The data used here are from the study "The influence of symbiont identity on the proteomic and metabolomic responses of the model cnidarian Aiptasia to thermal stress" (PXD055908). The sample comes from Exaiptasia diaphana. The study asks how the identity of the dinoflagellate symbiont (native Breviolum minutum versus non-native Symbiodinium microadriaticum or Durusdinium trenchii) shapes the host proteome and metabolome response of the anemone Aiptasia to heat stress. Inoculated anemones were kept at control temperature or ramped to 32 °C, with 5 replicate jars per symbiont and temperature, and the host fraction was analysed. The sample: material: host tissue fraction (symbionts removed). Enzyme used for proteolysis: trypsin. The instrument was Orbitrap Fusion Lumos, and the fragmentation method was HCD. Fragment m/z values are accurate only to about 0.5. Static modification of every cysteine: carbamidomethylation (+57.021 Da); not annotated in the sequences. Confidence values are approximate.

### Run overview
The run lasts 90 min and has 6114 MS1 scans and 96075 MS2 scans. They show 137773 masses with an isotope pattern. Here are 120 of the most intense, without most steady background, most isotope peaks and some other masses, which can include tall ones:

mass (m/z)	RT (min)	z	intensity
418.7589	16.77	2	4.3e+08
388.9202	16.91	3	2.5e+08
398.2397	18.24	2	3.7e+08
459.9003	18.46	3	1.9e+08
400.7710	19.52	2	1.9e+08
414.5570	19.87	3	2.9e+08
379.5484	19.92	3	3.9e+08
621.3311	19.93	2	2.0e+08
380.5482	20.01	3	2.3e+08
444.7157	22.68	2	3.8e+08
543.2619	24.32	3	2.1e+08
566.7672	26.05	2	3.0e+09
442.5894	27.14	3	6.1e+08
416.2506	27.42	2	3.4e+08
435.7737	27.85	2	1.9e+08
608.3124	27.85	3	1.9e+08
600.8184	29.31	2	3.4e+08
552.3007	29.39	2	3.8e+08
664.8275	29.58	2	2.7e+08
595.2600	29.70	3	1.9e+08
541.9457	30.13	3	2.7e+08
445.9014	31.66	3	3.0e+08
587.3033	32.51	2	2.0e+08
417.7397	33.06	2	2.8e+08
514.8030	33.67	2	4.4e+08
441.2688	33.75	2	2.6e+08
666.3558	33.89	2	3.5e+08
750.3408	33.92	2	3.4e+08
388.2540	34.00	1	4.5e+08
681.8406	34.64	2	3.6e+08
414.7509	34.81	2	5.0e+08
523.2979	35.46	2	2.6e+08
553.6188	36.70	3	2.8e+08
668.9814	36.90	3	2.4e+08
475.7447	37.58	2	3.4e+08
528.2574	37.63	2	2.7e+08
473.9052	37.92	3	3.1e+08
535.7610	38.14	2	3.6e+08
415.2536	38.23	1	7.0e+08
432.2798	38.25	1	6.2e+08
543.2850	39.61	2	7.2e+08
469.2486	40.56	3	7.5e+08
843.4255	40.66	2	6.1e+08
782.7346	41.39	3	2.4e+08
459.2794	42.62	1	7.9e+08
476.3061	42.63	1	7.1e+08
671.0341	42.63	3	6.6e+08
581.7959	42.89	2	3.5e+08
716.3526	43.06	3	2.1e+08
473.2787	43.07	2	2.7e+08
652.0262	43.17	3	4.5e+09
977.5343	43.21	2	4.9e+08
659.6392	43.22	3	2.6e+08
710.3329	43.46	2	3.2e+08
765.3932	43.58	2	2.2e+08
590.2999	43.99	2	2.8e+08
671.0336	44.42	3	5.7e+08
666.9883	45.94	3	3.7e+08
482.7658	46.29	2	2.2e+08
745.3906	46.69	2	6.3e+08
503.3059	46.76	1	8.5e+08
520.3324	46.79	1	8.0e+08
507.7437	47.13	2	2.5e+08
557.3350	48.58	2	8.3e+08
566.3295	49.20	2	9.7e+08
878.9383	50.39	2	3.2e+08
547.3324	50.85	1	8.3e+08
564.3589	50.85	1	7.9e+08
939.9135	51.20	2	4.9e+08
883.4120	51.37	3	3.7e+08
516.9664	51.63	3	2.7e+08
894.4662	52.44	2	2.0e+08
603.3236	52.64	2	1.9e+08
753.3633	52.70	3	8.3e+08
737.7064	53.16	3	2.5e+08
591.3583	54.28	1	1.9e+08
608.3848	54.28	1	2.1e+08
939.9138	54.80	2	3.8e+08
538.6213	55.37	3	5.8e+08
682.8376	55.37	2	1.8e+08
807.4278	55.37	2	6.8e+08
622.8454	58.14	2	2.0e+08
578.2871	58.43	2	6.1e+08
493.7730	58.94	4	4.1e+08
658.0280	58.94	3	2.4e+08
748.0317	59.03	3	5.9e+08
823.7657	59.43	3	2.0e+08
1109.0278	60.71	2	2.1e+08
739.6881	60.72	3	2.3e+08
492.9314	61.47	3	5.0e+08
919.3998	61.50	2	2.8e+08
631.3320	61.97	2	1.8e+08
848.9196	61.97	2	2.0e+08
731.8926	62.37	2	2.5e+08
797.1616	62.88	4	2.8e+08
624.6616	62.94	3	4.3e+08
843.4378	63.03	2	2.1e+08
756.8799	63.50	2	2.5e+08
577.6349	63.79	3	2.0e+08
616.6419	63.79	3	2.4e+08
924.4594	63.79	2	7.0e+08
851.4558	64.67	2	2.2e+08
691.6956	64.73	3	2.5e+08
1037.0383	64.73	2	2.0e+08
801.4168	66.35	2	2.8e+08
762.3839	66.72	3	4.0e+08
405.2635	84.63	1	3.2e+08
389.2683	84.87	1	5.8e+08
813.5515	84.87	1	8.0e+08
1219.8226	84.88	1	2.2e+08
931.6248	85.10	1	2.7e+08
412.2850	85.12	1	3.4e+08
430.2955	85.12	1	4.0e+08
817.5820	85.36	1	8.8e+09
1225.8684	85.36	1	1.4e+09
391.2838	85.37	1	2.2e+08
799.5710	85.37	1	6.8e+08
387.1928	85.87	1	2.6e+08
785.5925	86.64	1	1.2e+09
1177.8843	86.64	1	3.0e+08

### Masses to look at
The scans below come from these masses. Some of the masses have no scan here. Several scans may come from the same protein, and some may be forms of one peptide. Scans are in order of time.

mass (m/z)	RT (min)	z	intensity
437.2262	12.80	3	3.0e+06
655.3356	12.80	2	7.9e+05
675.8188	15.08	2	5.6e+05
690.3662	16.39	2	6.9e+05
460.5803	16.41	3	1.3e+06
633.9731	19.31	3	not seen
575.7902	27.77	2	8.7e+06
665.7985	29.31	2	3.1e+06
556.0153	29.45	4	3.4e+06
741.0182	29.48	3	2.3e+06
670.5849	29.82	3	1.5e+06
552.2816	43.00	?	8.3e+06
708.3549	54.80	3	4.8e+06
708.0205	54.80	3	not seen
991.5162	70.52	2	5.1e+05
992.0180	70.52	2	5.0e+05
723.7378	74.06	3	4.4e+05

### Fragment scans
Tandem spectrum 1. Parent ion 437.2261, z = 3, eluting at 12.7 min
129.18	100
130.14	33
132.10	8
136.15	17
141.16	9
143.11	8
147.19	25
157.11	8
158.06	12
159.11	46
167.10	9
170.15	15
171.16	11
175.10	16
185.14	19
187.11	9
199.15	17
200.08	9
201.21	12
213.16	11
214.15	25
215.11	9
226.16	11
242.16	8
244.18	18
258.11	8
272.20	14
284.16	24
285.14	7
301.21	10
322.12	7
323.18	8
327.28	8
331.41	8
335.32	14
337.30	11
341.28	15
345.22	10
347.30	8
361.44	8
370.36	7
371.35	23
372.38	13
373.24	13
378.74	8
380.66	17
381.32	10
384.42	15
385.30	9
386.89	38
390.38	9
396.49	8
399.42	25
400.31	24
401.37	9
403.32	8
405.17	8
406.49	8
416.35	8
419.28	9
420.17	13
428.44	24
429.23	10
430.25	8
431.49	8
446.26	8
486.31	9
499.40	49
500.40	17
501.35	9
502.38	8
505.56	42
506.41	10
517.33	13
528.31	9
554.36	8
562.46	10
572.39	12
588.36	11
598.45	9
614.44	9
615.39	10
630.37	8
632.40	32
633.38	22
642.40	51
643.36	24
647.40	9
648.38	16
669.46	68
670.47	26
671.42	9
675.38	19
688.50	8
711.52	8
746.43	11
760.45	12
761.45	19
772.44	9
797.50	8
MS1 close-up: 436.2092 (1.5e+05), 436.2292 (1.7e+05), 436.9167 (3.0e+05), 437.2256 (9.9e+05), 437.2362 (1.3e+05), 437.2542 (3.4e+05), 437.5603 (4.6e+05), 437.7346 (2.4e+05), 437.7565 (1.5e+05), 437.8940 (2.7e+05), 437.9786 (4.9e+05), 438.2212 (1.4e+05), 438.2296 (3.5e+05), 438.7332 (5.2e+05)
Marked peaks: 175.10 is y1; 272.20 is y2; 258.11 is y4^2+; 572.39 is y5; 669.46 is y6; 335.32 is y6^2+; 797.50 is y7; 399.42 is y7^2+; 505.56 is y9^2+; 562.46 is y10^2+; 301.21 is b2; 157.11 is y1-18; 159.11 is imm. W; 670.47 is y6 isotope
Top candidate: WNPDKPGDKPR
Posterior probability: 0.99
Source protein: Succinate dehydrogenase [ubiquinone] iron-sulfur subunit, mitochondrial (A0A913X3L5)

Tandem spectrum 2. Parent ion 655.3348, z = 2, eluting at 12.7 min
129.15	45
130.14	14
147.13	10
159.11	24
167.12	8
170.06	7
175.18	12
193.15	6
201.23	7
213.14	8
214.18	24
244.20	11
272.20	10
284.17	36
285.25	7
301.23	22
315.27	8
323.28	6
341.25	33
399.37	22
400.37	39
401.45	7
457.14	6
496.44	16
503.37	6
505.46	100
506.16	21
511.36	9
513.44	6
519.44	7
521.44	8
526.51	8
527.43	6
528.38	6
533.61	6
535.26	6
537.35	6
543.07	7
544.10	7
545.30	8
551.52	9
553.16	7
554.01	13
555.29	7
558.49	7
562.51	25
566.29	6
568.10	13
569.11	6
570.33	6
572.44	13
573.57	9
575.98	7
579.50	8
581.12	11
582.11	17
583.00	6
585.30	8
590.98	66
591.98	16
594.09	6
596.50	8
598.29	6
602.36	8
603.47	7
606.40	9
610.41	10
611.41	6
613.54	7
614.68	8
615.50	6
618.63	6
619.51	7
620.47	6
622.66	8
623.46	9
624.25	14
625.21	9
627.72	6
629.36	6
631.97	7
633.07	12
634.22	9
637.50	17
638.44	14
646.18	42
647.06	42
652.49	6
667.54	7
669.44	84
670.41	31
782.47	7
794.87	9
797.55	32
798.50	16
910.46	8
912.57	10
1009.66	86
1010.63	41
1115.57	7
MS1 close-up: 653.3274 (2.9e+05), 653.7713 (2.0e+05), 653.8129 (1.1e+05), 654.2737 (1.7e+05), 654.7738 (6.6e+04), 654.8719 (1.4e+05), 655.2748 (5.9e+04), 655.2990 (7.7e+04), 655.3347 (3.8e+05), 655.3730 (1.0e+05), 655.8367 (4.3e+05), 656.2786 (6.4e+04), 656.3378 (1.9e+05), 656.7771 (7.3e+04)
The same neutral mass as scan 1, at another charge and at about the same time. Shared peaks include scan 1's y1, y2, y5, y6, y7, y7^2+, y9^2+ and y10^2+.
Marked peaks: 175.18 is y1; 272.20 is y2; 400.37 is y3; 572.44 is y5; 669.44 is y6; 797.55 is y7; 399.37 is y7^2+; 912.57 is y8; 1009.66 is y9; 505.46 is y9^2+; 562.51 is y10^2+; 301.23 is b2; 513.44 is b4; 910.46 is b8; 555.29 is y5-17; 652.49 is y6-17; 284.17 is b2-17; 623.46 is b5-18; 646.18 is parent-18^2+; 401.45 is y3 isotope; 670.41 is y6 isotope; 798.50 is y7 isotope; 1010.63 is y9 isotope
Top candidate: WNPDKPGDKPR
Posterior probability: 0.99
Source protein: Succinate dehydrogenase [ubiquinone] iron-sulfur subunit, mitochondrial (A0A913X3L5)

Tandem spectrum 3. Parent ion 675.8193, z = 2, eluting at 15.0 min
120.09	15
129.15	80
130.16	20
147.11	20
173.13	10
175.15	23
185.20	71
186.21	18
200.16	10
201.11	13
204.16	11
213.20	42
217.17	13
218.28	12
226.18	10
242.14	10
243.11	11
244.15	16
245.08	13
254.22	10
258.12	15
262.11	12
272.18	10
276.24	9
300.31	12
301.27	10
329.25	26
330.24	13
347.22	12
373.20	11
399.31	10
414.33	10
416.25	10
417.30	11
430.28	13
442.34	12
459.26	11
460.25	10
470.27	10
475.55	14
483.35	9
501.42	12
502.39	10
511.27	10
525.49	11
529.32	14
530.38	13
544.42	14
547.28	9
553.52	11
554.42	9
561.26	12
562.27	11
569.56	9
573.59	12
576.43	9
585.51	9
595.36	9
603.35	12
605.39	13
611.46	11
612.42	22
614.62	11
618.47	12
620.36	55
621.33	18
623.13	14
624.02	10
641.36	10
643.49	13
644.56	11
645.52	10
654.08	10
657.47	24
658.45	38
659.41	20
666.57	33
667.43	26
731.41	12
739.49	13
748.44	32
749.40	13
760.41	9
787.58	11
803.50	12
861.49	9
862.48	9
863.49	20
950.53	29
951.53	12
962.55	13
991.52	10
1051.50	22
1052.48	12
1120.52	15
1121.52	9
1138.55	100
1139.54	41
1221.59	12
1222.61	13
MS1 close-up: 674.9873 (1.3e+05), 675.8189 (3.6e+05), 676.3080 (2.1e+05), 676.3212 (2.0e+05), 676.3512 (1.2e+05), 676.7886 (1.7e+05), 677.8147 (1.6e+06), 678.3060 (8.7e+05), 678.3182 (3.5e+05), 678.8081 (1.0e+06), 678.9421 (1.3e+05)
Marked peaks: 175.15 is y1; 262.11 is y2; 620.36 is y5; 748.44 is y6; 863.49 is y7; 950.53 is y8; 1051.50 is y9; 1138.55 is y10; 213.20 is b2; 300.31 is b3; 603.35 is b6; 731.41 is b7; 1120.52 is y10-18; 470.27 is b5-18; 185.20 is a2; 272.18 is a3; 666.57 is parent-18^2+; 621.33 is y5 isotope; 749.40 is y6 isotope; 951.53 is y8 isotope; 1052.48 is y9 isotope; 1139.54 is y10 isotope
Top candidate: IVSTSDQPCTSR
Posterior probability: 0.99
Source protein: Dual serine/threonine and tyrosine protein kinase (A0A913WNS7)

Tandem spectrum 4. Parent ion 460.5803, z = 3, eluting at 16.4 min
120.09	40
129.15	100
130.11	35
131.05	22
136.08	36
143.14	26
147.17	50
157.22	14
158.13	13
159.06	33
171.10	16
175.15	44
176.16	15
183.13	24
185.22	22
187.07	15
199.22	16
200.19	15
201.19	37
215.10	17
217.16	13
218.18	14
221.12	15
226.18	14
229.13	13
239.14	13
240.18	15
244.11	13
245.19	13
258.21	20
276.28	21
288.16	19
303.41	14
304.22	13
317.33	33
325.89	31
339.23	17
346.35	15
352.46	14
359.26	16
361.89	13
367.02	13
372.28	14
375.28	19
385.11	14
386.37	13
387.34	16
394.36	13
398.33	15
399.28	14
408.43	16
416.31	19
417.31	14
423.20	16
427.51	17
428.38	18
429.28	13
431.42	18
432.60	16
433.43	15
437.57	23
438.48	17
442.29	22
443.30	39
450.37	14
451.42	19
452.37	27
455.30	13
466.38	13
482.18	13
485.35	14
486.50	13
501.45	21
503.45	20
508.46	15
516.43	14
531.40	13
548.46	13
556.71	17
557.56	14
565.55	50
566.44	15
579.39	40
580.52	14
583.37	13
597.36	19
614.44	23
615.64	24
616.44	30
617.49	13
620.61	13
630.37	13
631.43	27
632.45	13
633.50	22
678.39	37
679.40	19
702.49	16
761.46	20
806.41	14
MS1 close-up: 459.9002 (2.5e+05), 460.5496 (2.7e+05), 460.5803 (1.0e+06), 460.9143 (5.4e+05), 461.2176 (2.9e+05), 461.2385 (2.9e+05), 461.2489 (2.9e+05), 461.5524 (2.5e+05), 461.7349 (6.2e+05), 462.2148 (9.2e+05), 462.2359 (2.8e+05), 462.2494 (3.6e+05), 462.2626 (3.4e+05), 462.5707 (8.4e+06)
Marked peaks: 147.17 is y1; 276.28 is y2; 631.43 is y5; 702.49 is y6; 579.39 is b5; 678.39 is b6; 129.15 is y1-18; 185.22 is a2; 375.28 is y3 or b7^2+; 503.45 is y4 or b9^2+; 580.52 is b5 isotope; 632.45 is y5 isotope; 679.40 is b6 isotope
Top candidate: LVHDNVAQQVEK
Posterior probability: 0.99
Source protein: Dual serine/threonine and tyrosine protein kinase (A0A913WNS7)

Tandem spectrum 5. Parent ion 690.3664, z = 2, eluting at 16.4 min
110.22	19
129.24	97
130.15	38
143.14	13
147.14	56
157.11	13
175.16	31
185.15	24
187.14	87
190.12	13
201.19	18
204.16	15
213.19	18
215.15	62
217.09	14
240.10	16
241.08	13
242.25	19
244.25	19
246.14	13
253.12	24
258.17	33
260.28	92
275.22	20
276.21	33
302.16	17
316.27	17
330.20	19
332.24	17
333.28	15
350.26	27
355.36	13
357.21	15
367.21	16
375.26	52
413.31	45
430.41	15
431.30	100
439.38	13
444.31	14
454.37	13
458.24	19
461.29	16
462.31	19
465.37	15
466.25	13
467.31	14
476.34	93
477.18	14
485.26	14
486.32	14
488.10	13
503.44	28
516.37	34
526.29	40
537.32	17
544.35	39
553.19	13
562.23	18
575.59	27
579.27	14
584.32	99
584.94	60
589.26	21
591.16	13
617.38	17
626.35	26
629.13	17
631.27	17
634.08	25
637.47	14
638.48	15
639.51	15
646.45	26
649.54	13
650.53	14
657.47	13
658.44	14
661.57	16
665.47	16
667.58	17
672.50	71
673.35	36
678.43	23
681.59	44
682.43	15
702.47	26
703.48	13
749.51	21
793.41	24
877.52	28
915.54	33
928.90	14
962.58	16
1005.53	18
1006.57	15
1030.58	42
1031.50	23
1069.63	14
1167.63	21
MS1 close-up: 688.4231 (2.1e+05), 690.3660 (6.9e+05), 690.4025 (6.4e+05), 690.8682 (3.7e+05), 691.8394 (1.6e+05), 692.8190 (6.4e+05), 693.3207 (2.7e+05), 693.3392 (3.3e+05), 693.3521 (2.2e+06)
Same neutral mass as scan 4, at another charge and at about the same time. The peaks in common include scan 4's b5, b6, y1, y2, y5 and y6.
Marked peaks: 147.14 is y1; 276.21 is y2; 375.26 is y3; 631.27 is y5; 702.47 is y6; 915.54 is y8; 1030.58 is y9; 1167.63 is y10; 584.32 is y10^2+; 634.08 is y11^2+; 213.19 is b2; 350.26 is b3; 465.37 is b4; 579.27 is b5; 678.43 is b6; 749.51 is b7; 877.52 is b8; 1005.53 is b9; 129.24 is y1-18; 332.24 is b3-18; 562.23 is b5-17; 185.15 is a2; 503.44 is y4 or b9^2+; 681.59 is parent-18^2+; 110.22 is imm. H; 703.48 is y6 isotope; 1031.50 is y9 isotope
Top candidate: LVHDNVAQQVEK
Posterior probability: 0.99
Source protein: Dual serine/threonine and tyrosine protein kinase (A0A913WNS7)

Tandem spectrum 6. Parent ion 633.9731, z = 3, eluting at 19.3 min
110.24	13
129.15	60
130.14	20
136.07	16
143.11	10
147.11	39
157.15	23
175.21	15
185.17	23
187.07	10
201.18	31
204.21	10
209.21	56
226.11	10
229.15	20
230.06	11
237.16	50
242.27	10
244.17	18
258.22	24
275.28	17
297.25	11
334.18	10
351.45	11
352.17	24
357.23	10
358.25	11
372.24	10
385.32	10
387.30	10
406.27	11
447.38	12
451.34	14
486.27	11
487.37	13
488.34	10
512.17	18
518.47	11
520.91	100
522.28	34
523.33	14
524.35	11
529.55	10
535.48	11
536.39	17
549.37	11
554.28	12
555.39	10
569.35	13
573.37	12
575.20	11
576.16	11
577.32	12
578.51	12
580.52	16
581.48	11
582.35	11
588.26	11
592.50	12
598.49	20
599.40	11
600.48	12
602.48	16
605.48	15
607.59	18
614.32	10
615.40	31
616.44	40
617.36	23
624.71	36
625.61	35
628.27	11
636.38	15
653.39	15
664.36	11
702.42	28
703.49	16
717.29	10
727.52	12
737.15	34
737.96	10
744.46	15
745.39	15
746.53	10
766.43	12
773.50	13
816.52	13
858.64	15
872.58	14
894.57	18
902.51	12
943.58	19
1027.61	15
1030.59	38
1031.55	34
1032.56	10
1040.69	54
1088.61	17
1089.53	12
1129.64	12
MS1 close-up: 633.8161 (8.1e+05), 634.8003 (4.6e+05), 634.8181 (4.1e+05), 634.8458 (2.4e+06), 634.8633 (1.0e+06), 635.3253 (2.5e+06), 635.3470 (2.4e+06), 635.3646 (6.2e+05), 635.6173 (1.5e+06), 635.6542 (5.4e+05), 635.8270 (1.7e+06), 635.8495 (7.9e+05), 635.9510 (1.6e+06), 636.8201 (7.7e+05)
Marked peaks: 175.21 is y1; 447.38 is y4; 518.47 is y5; 605.48 is y6; 702.42 is y7; 773.50 is y8; 902.51 is y9; 1088.61 is y11; 580.52 is y12^2+; 737.15 is y15^2+; 858.64 is y18^2+; 185.17 is b2; 727.52 is b16^2+; 628.27 is parent-18^3+; 703.49 is y7 isotope; 1089.53 is y11 isotope
Top candidate: LAAGDPSEAGEEAPSASGKR
Posterior probability: 0.99
Source protein: Coatomer subunit beta (A0A913XAU2)

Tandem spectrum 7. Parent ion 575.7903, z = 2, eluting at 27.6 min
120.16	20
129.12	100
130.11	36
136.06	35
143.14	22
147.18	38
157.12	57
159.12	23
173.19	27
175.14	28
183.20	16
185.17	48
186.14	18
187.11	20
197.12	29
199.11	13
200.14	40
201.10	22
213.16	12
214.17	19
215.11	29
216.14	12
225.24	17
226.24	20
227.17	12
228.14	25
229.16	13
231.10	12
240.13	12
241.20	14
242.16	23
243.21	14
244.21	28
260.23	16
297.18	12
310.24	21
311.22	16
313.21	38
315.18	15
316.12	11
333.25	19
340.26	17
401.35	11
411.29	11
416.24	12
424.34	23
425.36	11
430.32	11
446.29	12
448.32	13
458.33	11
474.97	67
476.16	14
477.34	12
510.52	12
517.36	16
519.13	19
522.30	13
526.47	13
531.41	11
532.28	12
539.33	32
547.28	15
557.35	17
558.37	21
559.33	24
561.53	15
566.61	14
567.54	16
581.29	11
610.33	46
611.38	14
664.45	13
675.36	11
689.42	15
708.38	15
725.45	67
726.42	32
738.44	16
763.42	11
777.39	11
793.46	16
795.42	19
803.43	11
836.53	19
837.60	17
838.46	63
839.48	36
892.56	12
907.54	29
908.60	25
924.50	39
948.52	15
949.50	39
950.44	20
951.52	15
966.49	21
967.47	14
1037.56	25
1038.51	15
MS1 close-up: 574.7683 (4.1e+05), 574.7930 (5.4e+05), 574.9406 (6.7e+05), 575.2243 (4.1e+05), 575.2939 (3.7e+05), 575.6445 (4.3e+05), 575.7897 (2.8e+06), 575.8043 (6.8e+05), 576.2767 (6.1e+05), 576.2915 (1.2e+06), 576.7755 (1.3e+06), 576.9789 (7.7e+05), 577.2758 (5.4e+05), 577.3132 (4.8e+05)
Marked peaks: 147.18 is y1; 310.24 is y2; 424.34 is y3; 539.33 is y4; 610.33 is y5; 725.45 is y6; 838.46 is y7; 966.49 is y8; 1037.56 is y9; 185.17 is b2; 313.21 is b3; 129.12 is y1-18; 522.30 is y4-17; 708.38 is y6-17; 948.52 is y8-18; 157.12 is a2; 136.06 is imm. Y; 611.38 is y5 isotope; 726.42 is y6 isotope; 839.48 is y7 isotope; 967.47 is y8 isotope; 1038.51 is y9 isotope
Top candidate: LAQLDADNYK
Posterior probability: 0.99
Source protein: Succinate dehydrogenase [ubiquinone] iron-sulfur subunit, mitochondrial (A0A913X3L5)

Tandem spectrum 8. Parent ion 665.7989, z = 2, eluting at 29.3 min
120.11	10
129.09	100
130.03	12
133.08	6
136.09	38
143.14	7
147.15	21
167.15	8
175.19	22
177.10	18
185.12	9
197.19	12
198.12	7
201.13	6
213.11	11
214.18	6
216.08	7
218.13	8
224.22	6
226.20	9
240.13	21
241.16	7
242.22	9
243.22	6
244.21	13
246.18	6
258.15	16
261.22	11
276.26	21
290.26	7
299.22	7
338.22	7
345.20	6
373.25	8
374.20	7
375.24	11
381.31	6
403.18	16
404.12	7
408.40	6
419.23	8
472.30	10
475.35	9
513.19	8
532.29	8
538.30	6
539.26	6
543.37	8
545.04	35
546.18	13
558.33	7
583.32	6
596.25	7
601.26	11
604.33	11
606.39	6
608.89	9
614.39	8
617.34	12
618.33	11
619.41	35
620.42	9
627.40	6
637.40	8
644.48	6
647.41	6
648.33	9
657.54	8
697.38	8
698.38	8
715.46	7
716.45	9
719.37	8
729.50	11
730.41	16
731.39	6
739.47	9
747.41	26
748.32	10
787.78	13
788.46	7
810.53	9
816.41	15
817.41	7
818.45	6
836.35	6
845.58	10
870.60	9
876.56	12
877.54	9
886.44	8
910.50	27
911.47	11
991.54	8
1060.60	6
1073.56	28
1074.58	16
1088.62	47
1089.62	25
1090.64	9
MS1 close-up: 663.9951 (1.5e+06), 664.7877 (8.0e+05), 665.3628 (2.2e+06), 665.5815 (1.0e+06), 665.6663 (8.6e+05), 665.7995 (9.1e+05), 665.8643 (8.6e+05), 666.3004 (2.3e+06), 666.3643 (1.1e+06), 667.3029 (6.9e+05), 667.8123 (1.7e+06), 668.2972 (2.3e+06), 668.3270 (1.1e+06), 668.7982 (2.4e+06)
Marked peaks: 175.19 is y1; 290.26 is y2; 419.23 is y3; 532.29 is y4; 619.41 is y5; 747.41 is y6; 910.50 is y7; 1073.56 is y8; 258.15 is b2; 730.41 is y6-17; 240.13 is b2-18; 403.18 is b3-18; 601.26 is y9^2+ or y5-18; 136.09 is imm. Y; 620.42 is y5 isotope; 731.39 is y6-17 isotope; 748.32 is y6 isotope; 911.47 is y7 isotope; 1074.58 is y8 isotope
Top candidate: EQYYQSIEDR
Posterior probability: 0.99
Source protein: Succinate dehydrogenase [ubiquinone] iron-sulfur subunit, mitochondrial (A0A913X3L5)

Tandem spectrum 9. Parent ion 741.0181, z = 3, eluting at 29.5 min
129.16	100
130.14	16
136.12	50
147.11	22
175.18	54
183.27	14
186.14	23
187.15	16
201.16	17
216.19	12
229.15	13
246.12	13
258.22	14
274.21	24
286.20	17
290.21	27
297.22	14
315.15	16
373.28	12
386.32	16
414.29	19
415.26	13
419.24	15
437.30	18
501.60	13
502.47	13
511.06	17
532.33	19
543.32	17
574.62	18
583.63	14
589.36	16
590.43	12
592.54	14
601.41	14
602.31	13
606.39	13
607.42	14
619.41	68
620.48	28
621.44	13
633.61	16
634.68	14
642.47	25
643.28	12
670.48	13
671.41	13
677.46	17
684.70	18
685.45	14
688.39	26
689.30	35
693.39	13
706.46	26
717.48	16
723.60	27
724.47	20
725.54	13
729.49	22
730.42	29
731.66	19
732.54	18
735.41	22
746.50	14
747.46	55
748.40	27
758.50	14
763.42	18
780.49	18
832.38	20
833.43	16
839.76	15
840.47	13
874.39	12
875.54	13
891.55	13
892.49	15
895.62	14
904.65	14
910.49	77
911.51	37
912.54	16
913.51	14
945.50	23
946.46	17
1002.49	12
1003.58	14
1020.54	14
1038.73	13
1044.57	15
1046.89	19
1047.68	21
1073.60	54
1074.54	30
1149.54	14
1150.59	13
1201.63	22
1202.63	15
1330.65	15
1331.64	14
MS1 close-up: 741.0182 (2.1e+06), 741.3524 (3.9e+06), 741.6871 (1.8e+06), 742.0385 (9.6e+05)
Compared with scan 8, the neutral mass is about 890.45 Da heavier. Recurring here: that scan's y1, y2, y3, y4, y5, y6, y7 and y8.
Marked peaks: 175.18 is y1; 290.21 is y2; 419.24 is y3; 532.33 is y4; 619.41 is y5; 747.46 is y6; 910.49 is y7; 1073.60 is y8; 1201.63 is y9; 1330.65 is y10; 758.50 is y12^2+; 904.65 is y14^2+; 186.14 is b2; 315.15 is b3; 414.29 is b4; 543.32 is b5; 706.46 is b6; 763.42 is b7; 891.55 is b8; 1020.54 is b9; 511.06 is b9^2+; 892.49 is y7-18; 297.22 is b3-18; 688.39 is b6-18; 689.30 is b6-17; 386.32 is a4; 601.41 is y9^2+ or y5-18; 136.12 is imm. Y; 620.48 is y5 isotope; 748.40 is y6 isotope; 911.51 is y7 isotope; 1074.54 is y8 isotope; 1202.63 is y9 isotope; 1331.64 is y10 isotope
Top candidate: KGEVEYGKEQYYQSIEDR
Posterior probability: 0.99
Source protein: Succinate dehydrogenase [ubiquinone] iron-sulfur subunit, mitochondrial (A0A913X3L5)

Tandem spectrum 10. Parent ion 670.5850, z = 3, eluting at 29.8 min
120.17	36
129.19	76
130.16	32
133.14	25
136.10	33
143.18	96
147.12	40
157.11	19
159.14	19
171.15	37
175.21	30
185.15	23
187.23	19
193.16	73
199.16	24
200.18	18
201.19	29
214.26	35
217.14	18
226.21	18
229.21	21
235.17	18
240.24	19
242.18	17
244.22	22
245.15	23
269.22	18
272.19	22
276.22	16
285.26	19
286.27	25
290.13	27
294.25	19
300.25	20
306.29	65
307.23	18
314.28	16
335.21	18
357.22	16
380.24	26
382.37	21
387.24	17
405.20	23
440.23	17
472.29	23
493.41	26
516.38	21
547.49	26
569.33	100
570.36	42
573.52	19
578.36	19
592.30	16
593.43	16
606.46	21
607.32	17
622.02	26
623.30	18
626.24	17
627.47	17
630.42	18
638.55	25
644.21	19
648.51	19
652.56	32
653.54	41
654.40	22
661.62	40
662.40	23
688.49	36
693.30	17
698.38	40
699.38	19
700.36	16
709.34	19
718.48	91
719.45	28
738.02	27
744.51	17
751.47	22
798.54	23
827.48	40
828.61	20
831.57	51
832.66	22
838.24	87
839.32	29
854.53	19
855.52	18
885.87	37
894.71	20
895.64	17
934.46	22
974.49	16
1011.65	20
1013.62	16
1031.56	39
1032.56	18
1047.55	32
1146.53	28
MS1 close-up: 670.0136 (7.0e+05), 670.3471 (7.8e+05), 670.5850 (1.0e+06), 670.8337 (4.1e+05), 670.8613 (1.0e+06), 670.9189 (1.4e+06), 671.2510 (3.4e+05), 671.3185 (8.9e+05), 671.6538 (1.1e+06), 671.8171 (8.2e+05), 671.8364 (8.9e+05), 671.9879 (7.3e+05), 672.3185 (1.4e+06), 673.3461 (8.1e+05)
Marked peaks: 175.21 is y1; 335.21 is y2; 472.29 is y3; 569.33 is y4; 698.38 is y5; 827.48 is y6; 974.49 is y7; 1031.56 is y8; 516.38 is y8^2+; 1146.53 is y9; 718.48 is y11^2+; 798.54 is y12^2+; 171.15 is b2; 286.27 is b3; 592.30 is b10^2+; 838.24 is b14^2+; 143.18 is a2; 387.24 is a4; 120.17 is imm. F; 570.36 is y4 isotope; 699.38 is y5 isotope; 828.61 is y6 isotope; 1032.56 is y8 isotope
Top candidate: GLDECECDGFEEPHCR
Posterior probability: 0.99
Source protein: GDNF/GAS1 domain-containing protein (A0A913Y593)

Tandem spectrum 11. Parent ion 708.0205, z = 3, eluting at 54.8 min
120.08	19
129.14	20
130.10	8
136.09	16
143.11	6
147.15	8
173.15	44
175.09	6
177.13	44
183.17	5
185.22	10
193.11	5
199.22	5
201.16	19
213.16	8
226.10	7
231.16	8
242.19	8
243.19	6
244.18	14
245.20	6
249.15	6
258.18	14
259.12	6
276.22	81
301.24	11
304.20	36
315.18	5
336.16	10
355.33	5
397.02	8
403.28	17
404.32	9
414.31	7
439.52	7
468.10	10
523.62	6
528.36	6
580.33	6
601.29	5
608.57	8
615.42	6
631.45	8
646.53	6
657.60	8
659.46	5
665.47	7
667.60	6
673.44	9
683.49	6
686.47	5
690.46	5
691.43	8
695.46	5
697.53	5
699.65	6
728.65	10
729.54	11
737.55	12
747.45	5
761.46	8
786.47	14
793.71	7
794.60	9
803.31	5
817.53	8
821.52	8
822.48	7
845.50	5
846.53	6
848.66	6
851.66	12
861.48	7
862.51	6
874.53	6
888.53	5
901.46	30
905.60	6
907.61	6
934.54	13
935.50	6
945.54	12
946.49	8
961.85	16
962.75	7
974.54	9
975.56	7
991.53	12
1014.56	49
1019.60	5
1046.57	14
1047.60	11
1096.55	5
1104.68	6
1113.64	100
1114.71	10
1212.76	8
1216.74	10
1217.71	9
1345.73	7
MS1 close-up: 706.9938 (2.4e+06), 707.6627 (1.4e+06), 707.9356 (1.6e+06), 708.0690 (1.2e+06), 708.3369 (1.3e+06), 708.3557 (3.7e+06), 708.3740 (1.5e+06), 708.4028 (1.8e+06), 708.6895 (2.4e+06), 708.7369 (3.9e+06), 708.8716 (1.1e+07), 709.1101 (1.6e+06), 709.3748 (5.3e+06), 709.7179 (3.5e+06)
Marked peaks: 147.15 is y1; 244.18 is y2; 631.45 is y5; 817.53 is y7; 888.53 is y8; 945.54 is y9; 1046.57 is y10; 1216.74 is y12; 1345.73 is y13; 673.44 is y13^2+; 851.66 is y16^2+; 961.85 is y18^2+; 201.16 is b2; 258.18 is b3; 129.14 is y1-18; 728.65 is y14-18^2+; 183.17 is b2-18; 403.28 is b4-18; 173.15 is a2; 737.55 is y14^2+ or b15-18^2+; 136.09 is imm. Y; 1047.60 is y10 isotope; 1217.71 is y12 isotope
Top candidate: SLGYDIQEGITGAADKVCPK
Posterior probability: 0.99
Source protein: GDNF/GAS1 domain-containing protein (A0A913Y593)

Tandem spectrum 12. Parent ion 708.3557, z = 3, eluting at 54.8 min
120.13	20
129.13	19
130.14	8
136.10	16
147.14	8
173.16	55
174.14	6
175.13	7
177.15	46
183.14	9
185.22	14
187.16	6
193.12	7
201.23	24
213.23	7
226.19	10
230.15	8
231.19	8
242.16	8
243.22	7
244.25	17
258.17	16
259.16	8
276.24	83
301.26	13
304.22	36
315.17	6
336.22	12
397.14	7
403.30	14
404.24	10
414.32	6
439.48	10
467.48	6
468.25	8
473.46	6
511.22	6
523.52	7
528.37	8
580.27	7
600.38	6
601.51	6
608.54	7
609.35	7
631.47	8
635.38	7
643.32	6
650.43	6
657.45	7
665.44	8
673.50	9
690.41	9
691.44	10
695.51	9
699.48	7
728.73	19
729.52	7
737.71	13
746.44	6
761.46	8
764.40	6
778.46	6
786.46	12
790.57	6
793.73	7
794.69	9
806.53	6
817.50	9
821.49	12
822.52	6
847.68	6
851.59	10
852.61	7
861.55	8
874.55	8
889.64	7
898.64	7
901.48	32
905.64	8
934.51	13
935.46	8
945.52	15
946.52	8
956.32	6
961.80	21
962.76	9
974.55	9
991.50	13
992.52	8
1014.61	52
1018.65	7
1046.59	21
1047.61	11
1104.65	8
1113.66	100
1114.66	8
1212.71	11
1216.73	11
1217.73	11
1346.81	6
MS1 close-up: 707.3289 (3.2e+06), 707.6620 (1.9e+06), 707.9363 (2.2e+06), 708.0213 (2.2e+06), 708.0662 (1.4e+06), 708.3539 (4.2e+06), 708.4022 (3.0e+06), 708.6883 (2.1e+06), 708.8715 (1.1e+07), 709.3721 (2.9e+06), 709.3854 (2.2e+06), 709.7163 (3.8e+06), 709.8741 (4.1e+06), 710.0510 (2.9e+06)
Marked peaks: 147.14 is y1; 244.25 is y2; 404.24 is y3; 631.47 is y5; 817.50 is y7; 945.52 is y9; 1046.59 is y10; 1216.73 is y12; 673.50 is y13^2+; 961.80 is y18^2+; 201.23 is b2; 258.17 is b3; 129.13 is y1-18; 226.19 is y2-18; 183.14 is b2-18; 403.30 is b4-18; 173.16 is a2; 230.15 is a3; 737.71 is y14^2+ or b15-18^2+; 136.10 is imm. Y; 1047.61 is y10 isotope; 1217.73 is y12 isotope
Top candidate: SLGYDIQEGITGAADKVCPK as its M+1 isotope
Posterior probability: 0.99
Source protein: GDNF/GAS1 domain-containing protein (A0A913Y593)

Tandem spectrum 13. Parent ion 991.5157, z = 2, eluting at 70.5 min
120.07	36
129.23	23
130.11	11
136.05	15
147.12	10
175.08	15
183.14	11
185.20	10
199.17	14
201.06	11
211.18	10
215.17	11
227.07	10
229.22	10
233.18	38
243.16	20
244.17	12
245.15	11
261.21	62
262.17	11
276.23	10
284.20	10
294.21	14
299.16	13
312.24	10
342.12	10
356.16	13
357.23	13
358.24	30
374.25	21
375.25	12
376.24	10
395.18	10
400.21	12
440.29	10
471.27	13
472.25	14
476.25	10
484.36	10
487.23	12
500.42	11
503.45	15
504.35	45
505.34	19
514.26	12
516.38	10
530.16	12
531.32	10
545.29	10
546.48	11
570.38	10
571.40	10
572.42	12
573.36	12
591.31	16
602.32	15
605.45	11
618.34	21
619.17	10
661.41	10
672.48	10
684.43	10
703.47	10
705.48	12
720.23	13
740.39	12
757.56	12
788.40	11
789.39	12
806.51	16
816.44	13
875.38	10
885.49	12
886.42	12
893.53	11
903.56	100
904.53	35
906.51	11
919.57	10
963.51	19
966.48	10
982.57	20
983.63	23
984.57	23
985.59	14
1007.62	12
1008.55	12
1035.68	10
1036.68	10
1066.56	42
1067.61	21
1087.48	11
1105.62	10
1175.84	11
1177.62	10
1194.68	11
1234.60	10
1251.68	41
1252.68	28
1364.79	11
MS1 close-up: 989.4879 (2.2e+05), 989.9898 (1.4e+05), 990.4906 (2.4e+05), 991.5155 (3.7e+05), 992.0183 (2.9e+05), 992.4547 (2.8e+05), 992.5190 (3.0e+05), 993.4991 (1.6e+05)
Marked peaks: 147.12 is y1; 294.21 is y2; 504.35 is y4; 591.31 is y5; 705.48 is y6; 806.51 is y7; 903.56 is y8; 1066.56 is y9; 1194.68 is y10; 1251.68 is y11; 1364.79 is y12; 740.39 is y13^2+; 261.21 is b2; 374.25 is b3; 503.45 is b4; 618.34 is b5; 788.40 is b7; 276.23 is y2-18; 885.49 is y8-18; 1177.62 is y10-17; 1234.60 is y11-17; 243.16 is b2-18; 233.18 is a2; 703.47 is a6; 982.57 is parent-18^2+; 136.05 is imm. Y; 505.34 is y4 isotope; 619.17 is b5 isotope; 904.53 is y8 isotope; 1067.61 is y9 isotope; 1252.68 is y11 isotope
Top candidate: FLIEDLGQYPTNSPLFK
Posterior probability: 0.99
Source protein: Uncharacterized protein (A0A913YHK9)

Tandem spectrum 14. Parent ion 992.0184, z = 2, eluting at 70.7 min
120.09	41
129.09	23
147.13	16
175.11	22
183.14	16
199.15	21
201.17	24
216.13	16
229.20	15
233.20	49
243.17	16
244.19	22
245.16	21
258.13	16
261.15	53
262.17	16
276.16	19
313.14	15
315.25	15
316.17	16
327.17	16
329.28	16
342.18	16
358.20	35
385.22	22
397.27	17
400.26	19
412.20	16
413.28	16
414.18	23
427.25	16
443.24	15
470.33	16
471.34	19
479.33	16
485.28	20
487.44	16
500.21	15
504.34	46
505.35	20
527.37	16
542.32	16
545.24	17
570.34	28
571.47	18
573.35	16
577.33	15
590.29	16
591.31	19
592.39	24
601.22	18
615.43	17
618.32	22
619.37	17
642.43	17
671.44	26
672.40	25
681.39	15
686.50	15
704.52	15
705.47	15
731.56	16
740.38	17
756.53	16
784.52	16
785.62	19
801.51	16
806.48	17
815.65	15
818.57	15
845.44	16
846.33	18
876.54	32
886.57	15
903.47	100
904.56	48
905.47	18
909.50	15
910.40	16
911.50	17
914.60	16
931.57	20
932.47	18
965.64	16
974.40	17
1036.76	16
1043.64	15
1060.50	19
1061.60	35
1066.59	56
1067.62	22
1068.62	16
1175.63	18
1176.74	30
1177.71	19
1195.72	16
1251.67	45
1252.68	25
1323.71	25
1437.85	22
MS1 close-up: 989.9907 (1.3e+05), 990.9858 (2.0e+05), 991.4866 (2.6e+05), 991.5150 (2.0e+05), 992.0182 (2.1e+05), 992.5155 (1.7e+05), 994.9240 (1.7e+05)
Marked peaks: 147.13 is y1; 504.34 is y4; 591.31 is y5; 705.47 is y6; 806.48 is y7; 903.47 is y8; 1066.59 is y9; 1251.67 is y11; 740.38 is y13^2+; 261.15 is b2; 618.32 is b5; 1176.74 is b10; 129.09 is y1-18; 276.16 is y2-18; 573.35 is y5-18; 243.17 is b2-18; 485.28 is b4-18; 1061.60 is b9-18; 233.20 is a2; 590.29 is a5; 731.56 is b6 or y13-18^2+; 505.35 is y4 isotope; 904.56 is y8 isotope; 1067.62 is y9 isotope; 1177.71 is b10 isotope; 1252.68 is y11 isotope
Top candidate: FLIEDLGQYPTNSPLFK as its M+1 isotope
Posterior probability: 0.99
Source protein: Uncharacterized protein (A0A913YHK9)

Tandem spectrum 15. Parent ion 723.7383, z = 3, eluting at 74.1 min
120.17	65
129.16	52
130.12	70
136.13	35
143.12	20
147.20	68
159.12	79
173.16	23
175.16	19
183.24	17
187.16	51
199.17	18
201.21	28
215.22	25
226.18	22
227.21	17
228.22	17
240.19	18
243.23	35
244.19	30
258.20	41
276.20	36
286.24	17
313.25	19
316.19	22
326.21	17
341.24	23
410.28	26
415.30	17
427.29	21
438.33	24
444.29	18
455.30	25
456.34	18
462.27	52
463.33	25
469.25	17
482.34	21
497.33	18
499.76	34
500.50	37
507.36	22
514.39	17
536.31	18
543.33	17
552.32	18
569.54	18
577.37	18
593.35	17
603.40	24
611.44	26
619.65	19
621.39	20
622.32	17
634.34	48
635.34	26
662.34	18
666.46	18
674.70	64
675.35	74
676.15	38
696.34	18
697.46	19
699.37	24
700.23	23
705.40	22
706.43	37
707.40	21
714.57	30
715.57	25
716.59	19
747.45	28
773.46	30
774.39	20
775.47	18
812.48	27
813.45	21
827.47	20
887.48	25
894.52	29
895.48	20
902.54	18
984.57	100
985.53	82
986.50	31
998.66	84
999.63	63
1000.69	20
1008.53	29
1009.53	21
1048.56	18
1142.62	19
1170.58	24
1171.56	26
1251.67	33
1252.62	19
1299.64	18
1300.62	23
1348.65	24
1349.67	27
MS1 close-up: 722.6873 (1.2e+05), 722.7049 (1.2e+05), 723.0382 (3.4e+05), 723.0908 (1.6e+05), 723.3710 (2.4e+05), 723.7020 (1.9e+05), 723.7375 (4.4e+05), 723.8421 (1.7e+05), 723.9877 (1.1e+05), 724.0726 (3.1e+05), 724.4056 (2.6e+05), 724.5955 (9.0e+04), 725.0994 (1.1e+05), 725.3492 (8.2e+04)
Marked peaks: 147.20 is y1; 187.16 is y3^2+; 603.40 is y5; 674.70 is y6; 773.46 is y7; 998.66 is y9; 173.16 is b2; 286.24 is b3; 415.30 is b4; 1171.56 is b11; 129.16 is y1-18; 611.44 is b6-18; 258.20 is a3; 827.47 is b8-18 or y15^2+; 999.63 is y9 isotope
Top candidate: TALETISEINVPQVATELIK
Posterior probability: 0.99
Source protein: Dual serine/threonine and tyrosine protein kinase (A0A913WNS7)

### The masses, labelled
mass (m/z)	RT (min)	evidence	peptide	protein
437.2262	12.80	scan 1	WNPDKPGDKPR	Succinate dehydrogenase [ubiquinone] iron-sulfur subunit, mitochondrial (A0A913X3L5)
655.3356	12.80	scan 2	WNPDKPGDKPR	Succinate dehydrogenase [ubiquinone] iron-sulfur subunit, mitochondrial (A0A913X3L5)
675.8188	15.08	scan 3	IVSTSDQPCTSR	Dual serine/threonine and tyrosine protein kinase (A0A913WNS7)
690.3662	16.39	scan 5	LVHDNVAQQVEK	Dual serine/threonine and tyrosine protein kinase (A0A913WNS7)
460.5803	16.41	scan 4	LVHDNVAQQVEK	Dual serine/threonine and tyrosine protein kinase (A0A913WNS7)
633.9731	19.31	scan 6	LAAGDPSEAGEEAPSASGKR	Coatomer subunit beta (A0A913XAU2)
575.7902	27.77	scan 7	LAQLDADNYK	Succinate dehydrogenase [ubiquinone] iron-sulfur subunit, mitochondrial (A0A913X3L5)
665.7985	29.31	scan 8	EQYYQSIEDR	Succinate dehydrogenase [ubiquinone] iron-sulfur subunit, mitochondrial (A0A913X3L5)
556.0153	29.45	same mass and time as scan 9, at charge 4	KGEVEYGKEQYYQSIEDR	Succinate dehydrogenase [ubiquinone] iron-sulfur subunit, mitochondrial (A0A913X3L5)
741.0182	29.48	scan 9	KGEVEYGKEQYYQSIEDR	Succinate dehydrogenase [ubiquinone] iron-sulfur subunit, mitochondrial (A0A913X3L5)
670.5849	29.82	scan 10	GLDECECDGFEEPHCR	GDNF/GAS1 domain-containing protein (A0A913Y593)
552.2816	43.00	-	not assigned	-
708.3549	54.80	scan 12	SLGYDIQEGITGAADKVCPK as its M+1 isotope	GDNF/GAS1 domain-containing protein (A0A913Y593)
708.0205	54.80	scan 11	SLGYDIQEGITGAADKVCPK	GDNF/GAS1 domain-containing protein (A0A913Y593)
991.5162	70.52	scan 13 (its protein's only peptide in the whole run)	FLIEDLGQYPTNSPLFK	Uncharacterized protein (A0A913YHK9) (rests on one peptide)
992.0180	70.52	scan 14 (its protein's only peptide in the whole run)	FLIEDLGQYPTNSPLFK as its M+1 isotope	Uncharacterized protein (A0A913YHK9) (rests on one peptide)
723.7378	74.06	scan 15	TALETISEINVPQVATELIK	Dual serine/threonine and tyrosine protein kinase (A0A913WNS7)

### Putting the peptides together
- Scans 1, 2, 7, 8 and 9: 4 peptides of Succinate dehydrogenase [ubiquinone] iron-sulfur subunit, mitochondrial (A0A913X3L5). These scans cover residues 47-57, 160-177 and 231-240 of its 283 residues.
- Scans 3, 4, 5 and 15: 3 peptides of Dual serine/threonine and tyrosine protein kinase (A0A913WNS7). These scans cover residues 131-142, 428-439 and 607-626 of its 954 residues.
- Scans 10, 11 and 12: 2 peptides of GDNF/GAS1 domain-containing protein (A0A913Y593). These scans cover residues 67-86 and 194-209 of its 266 residues.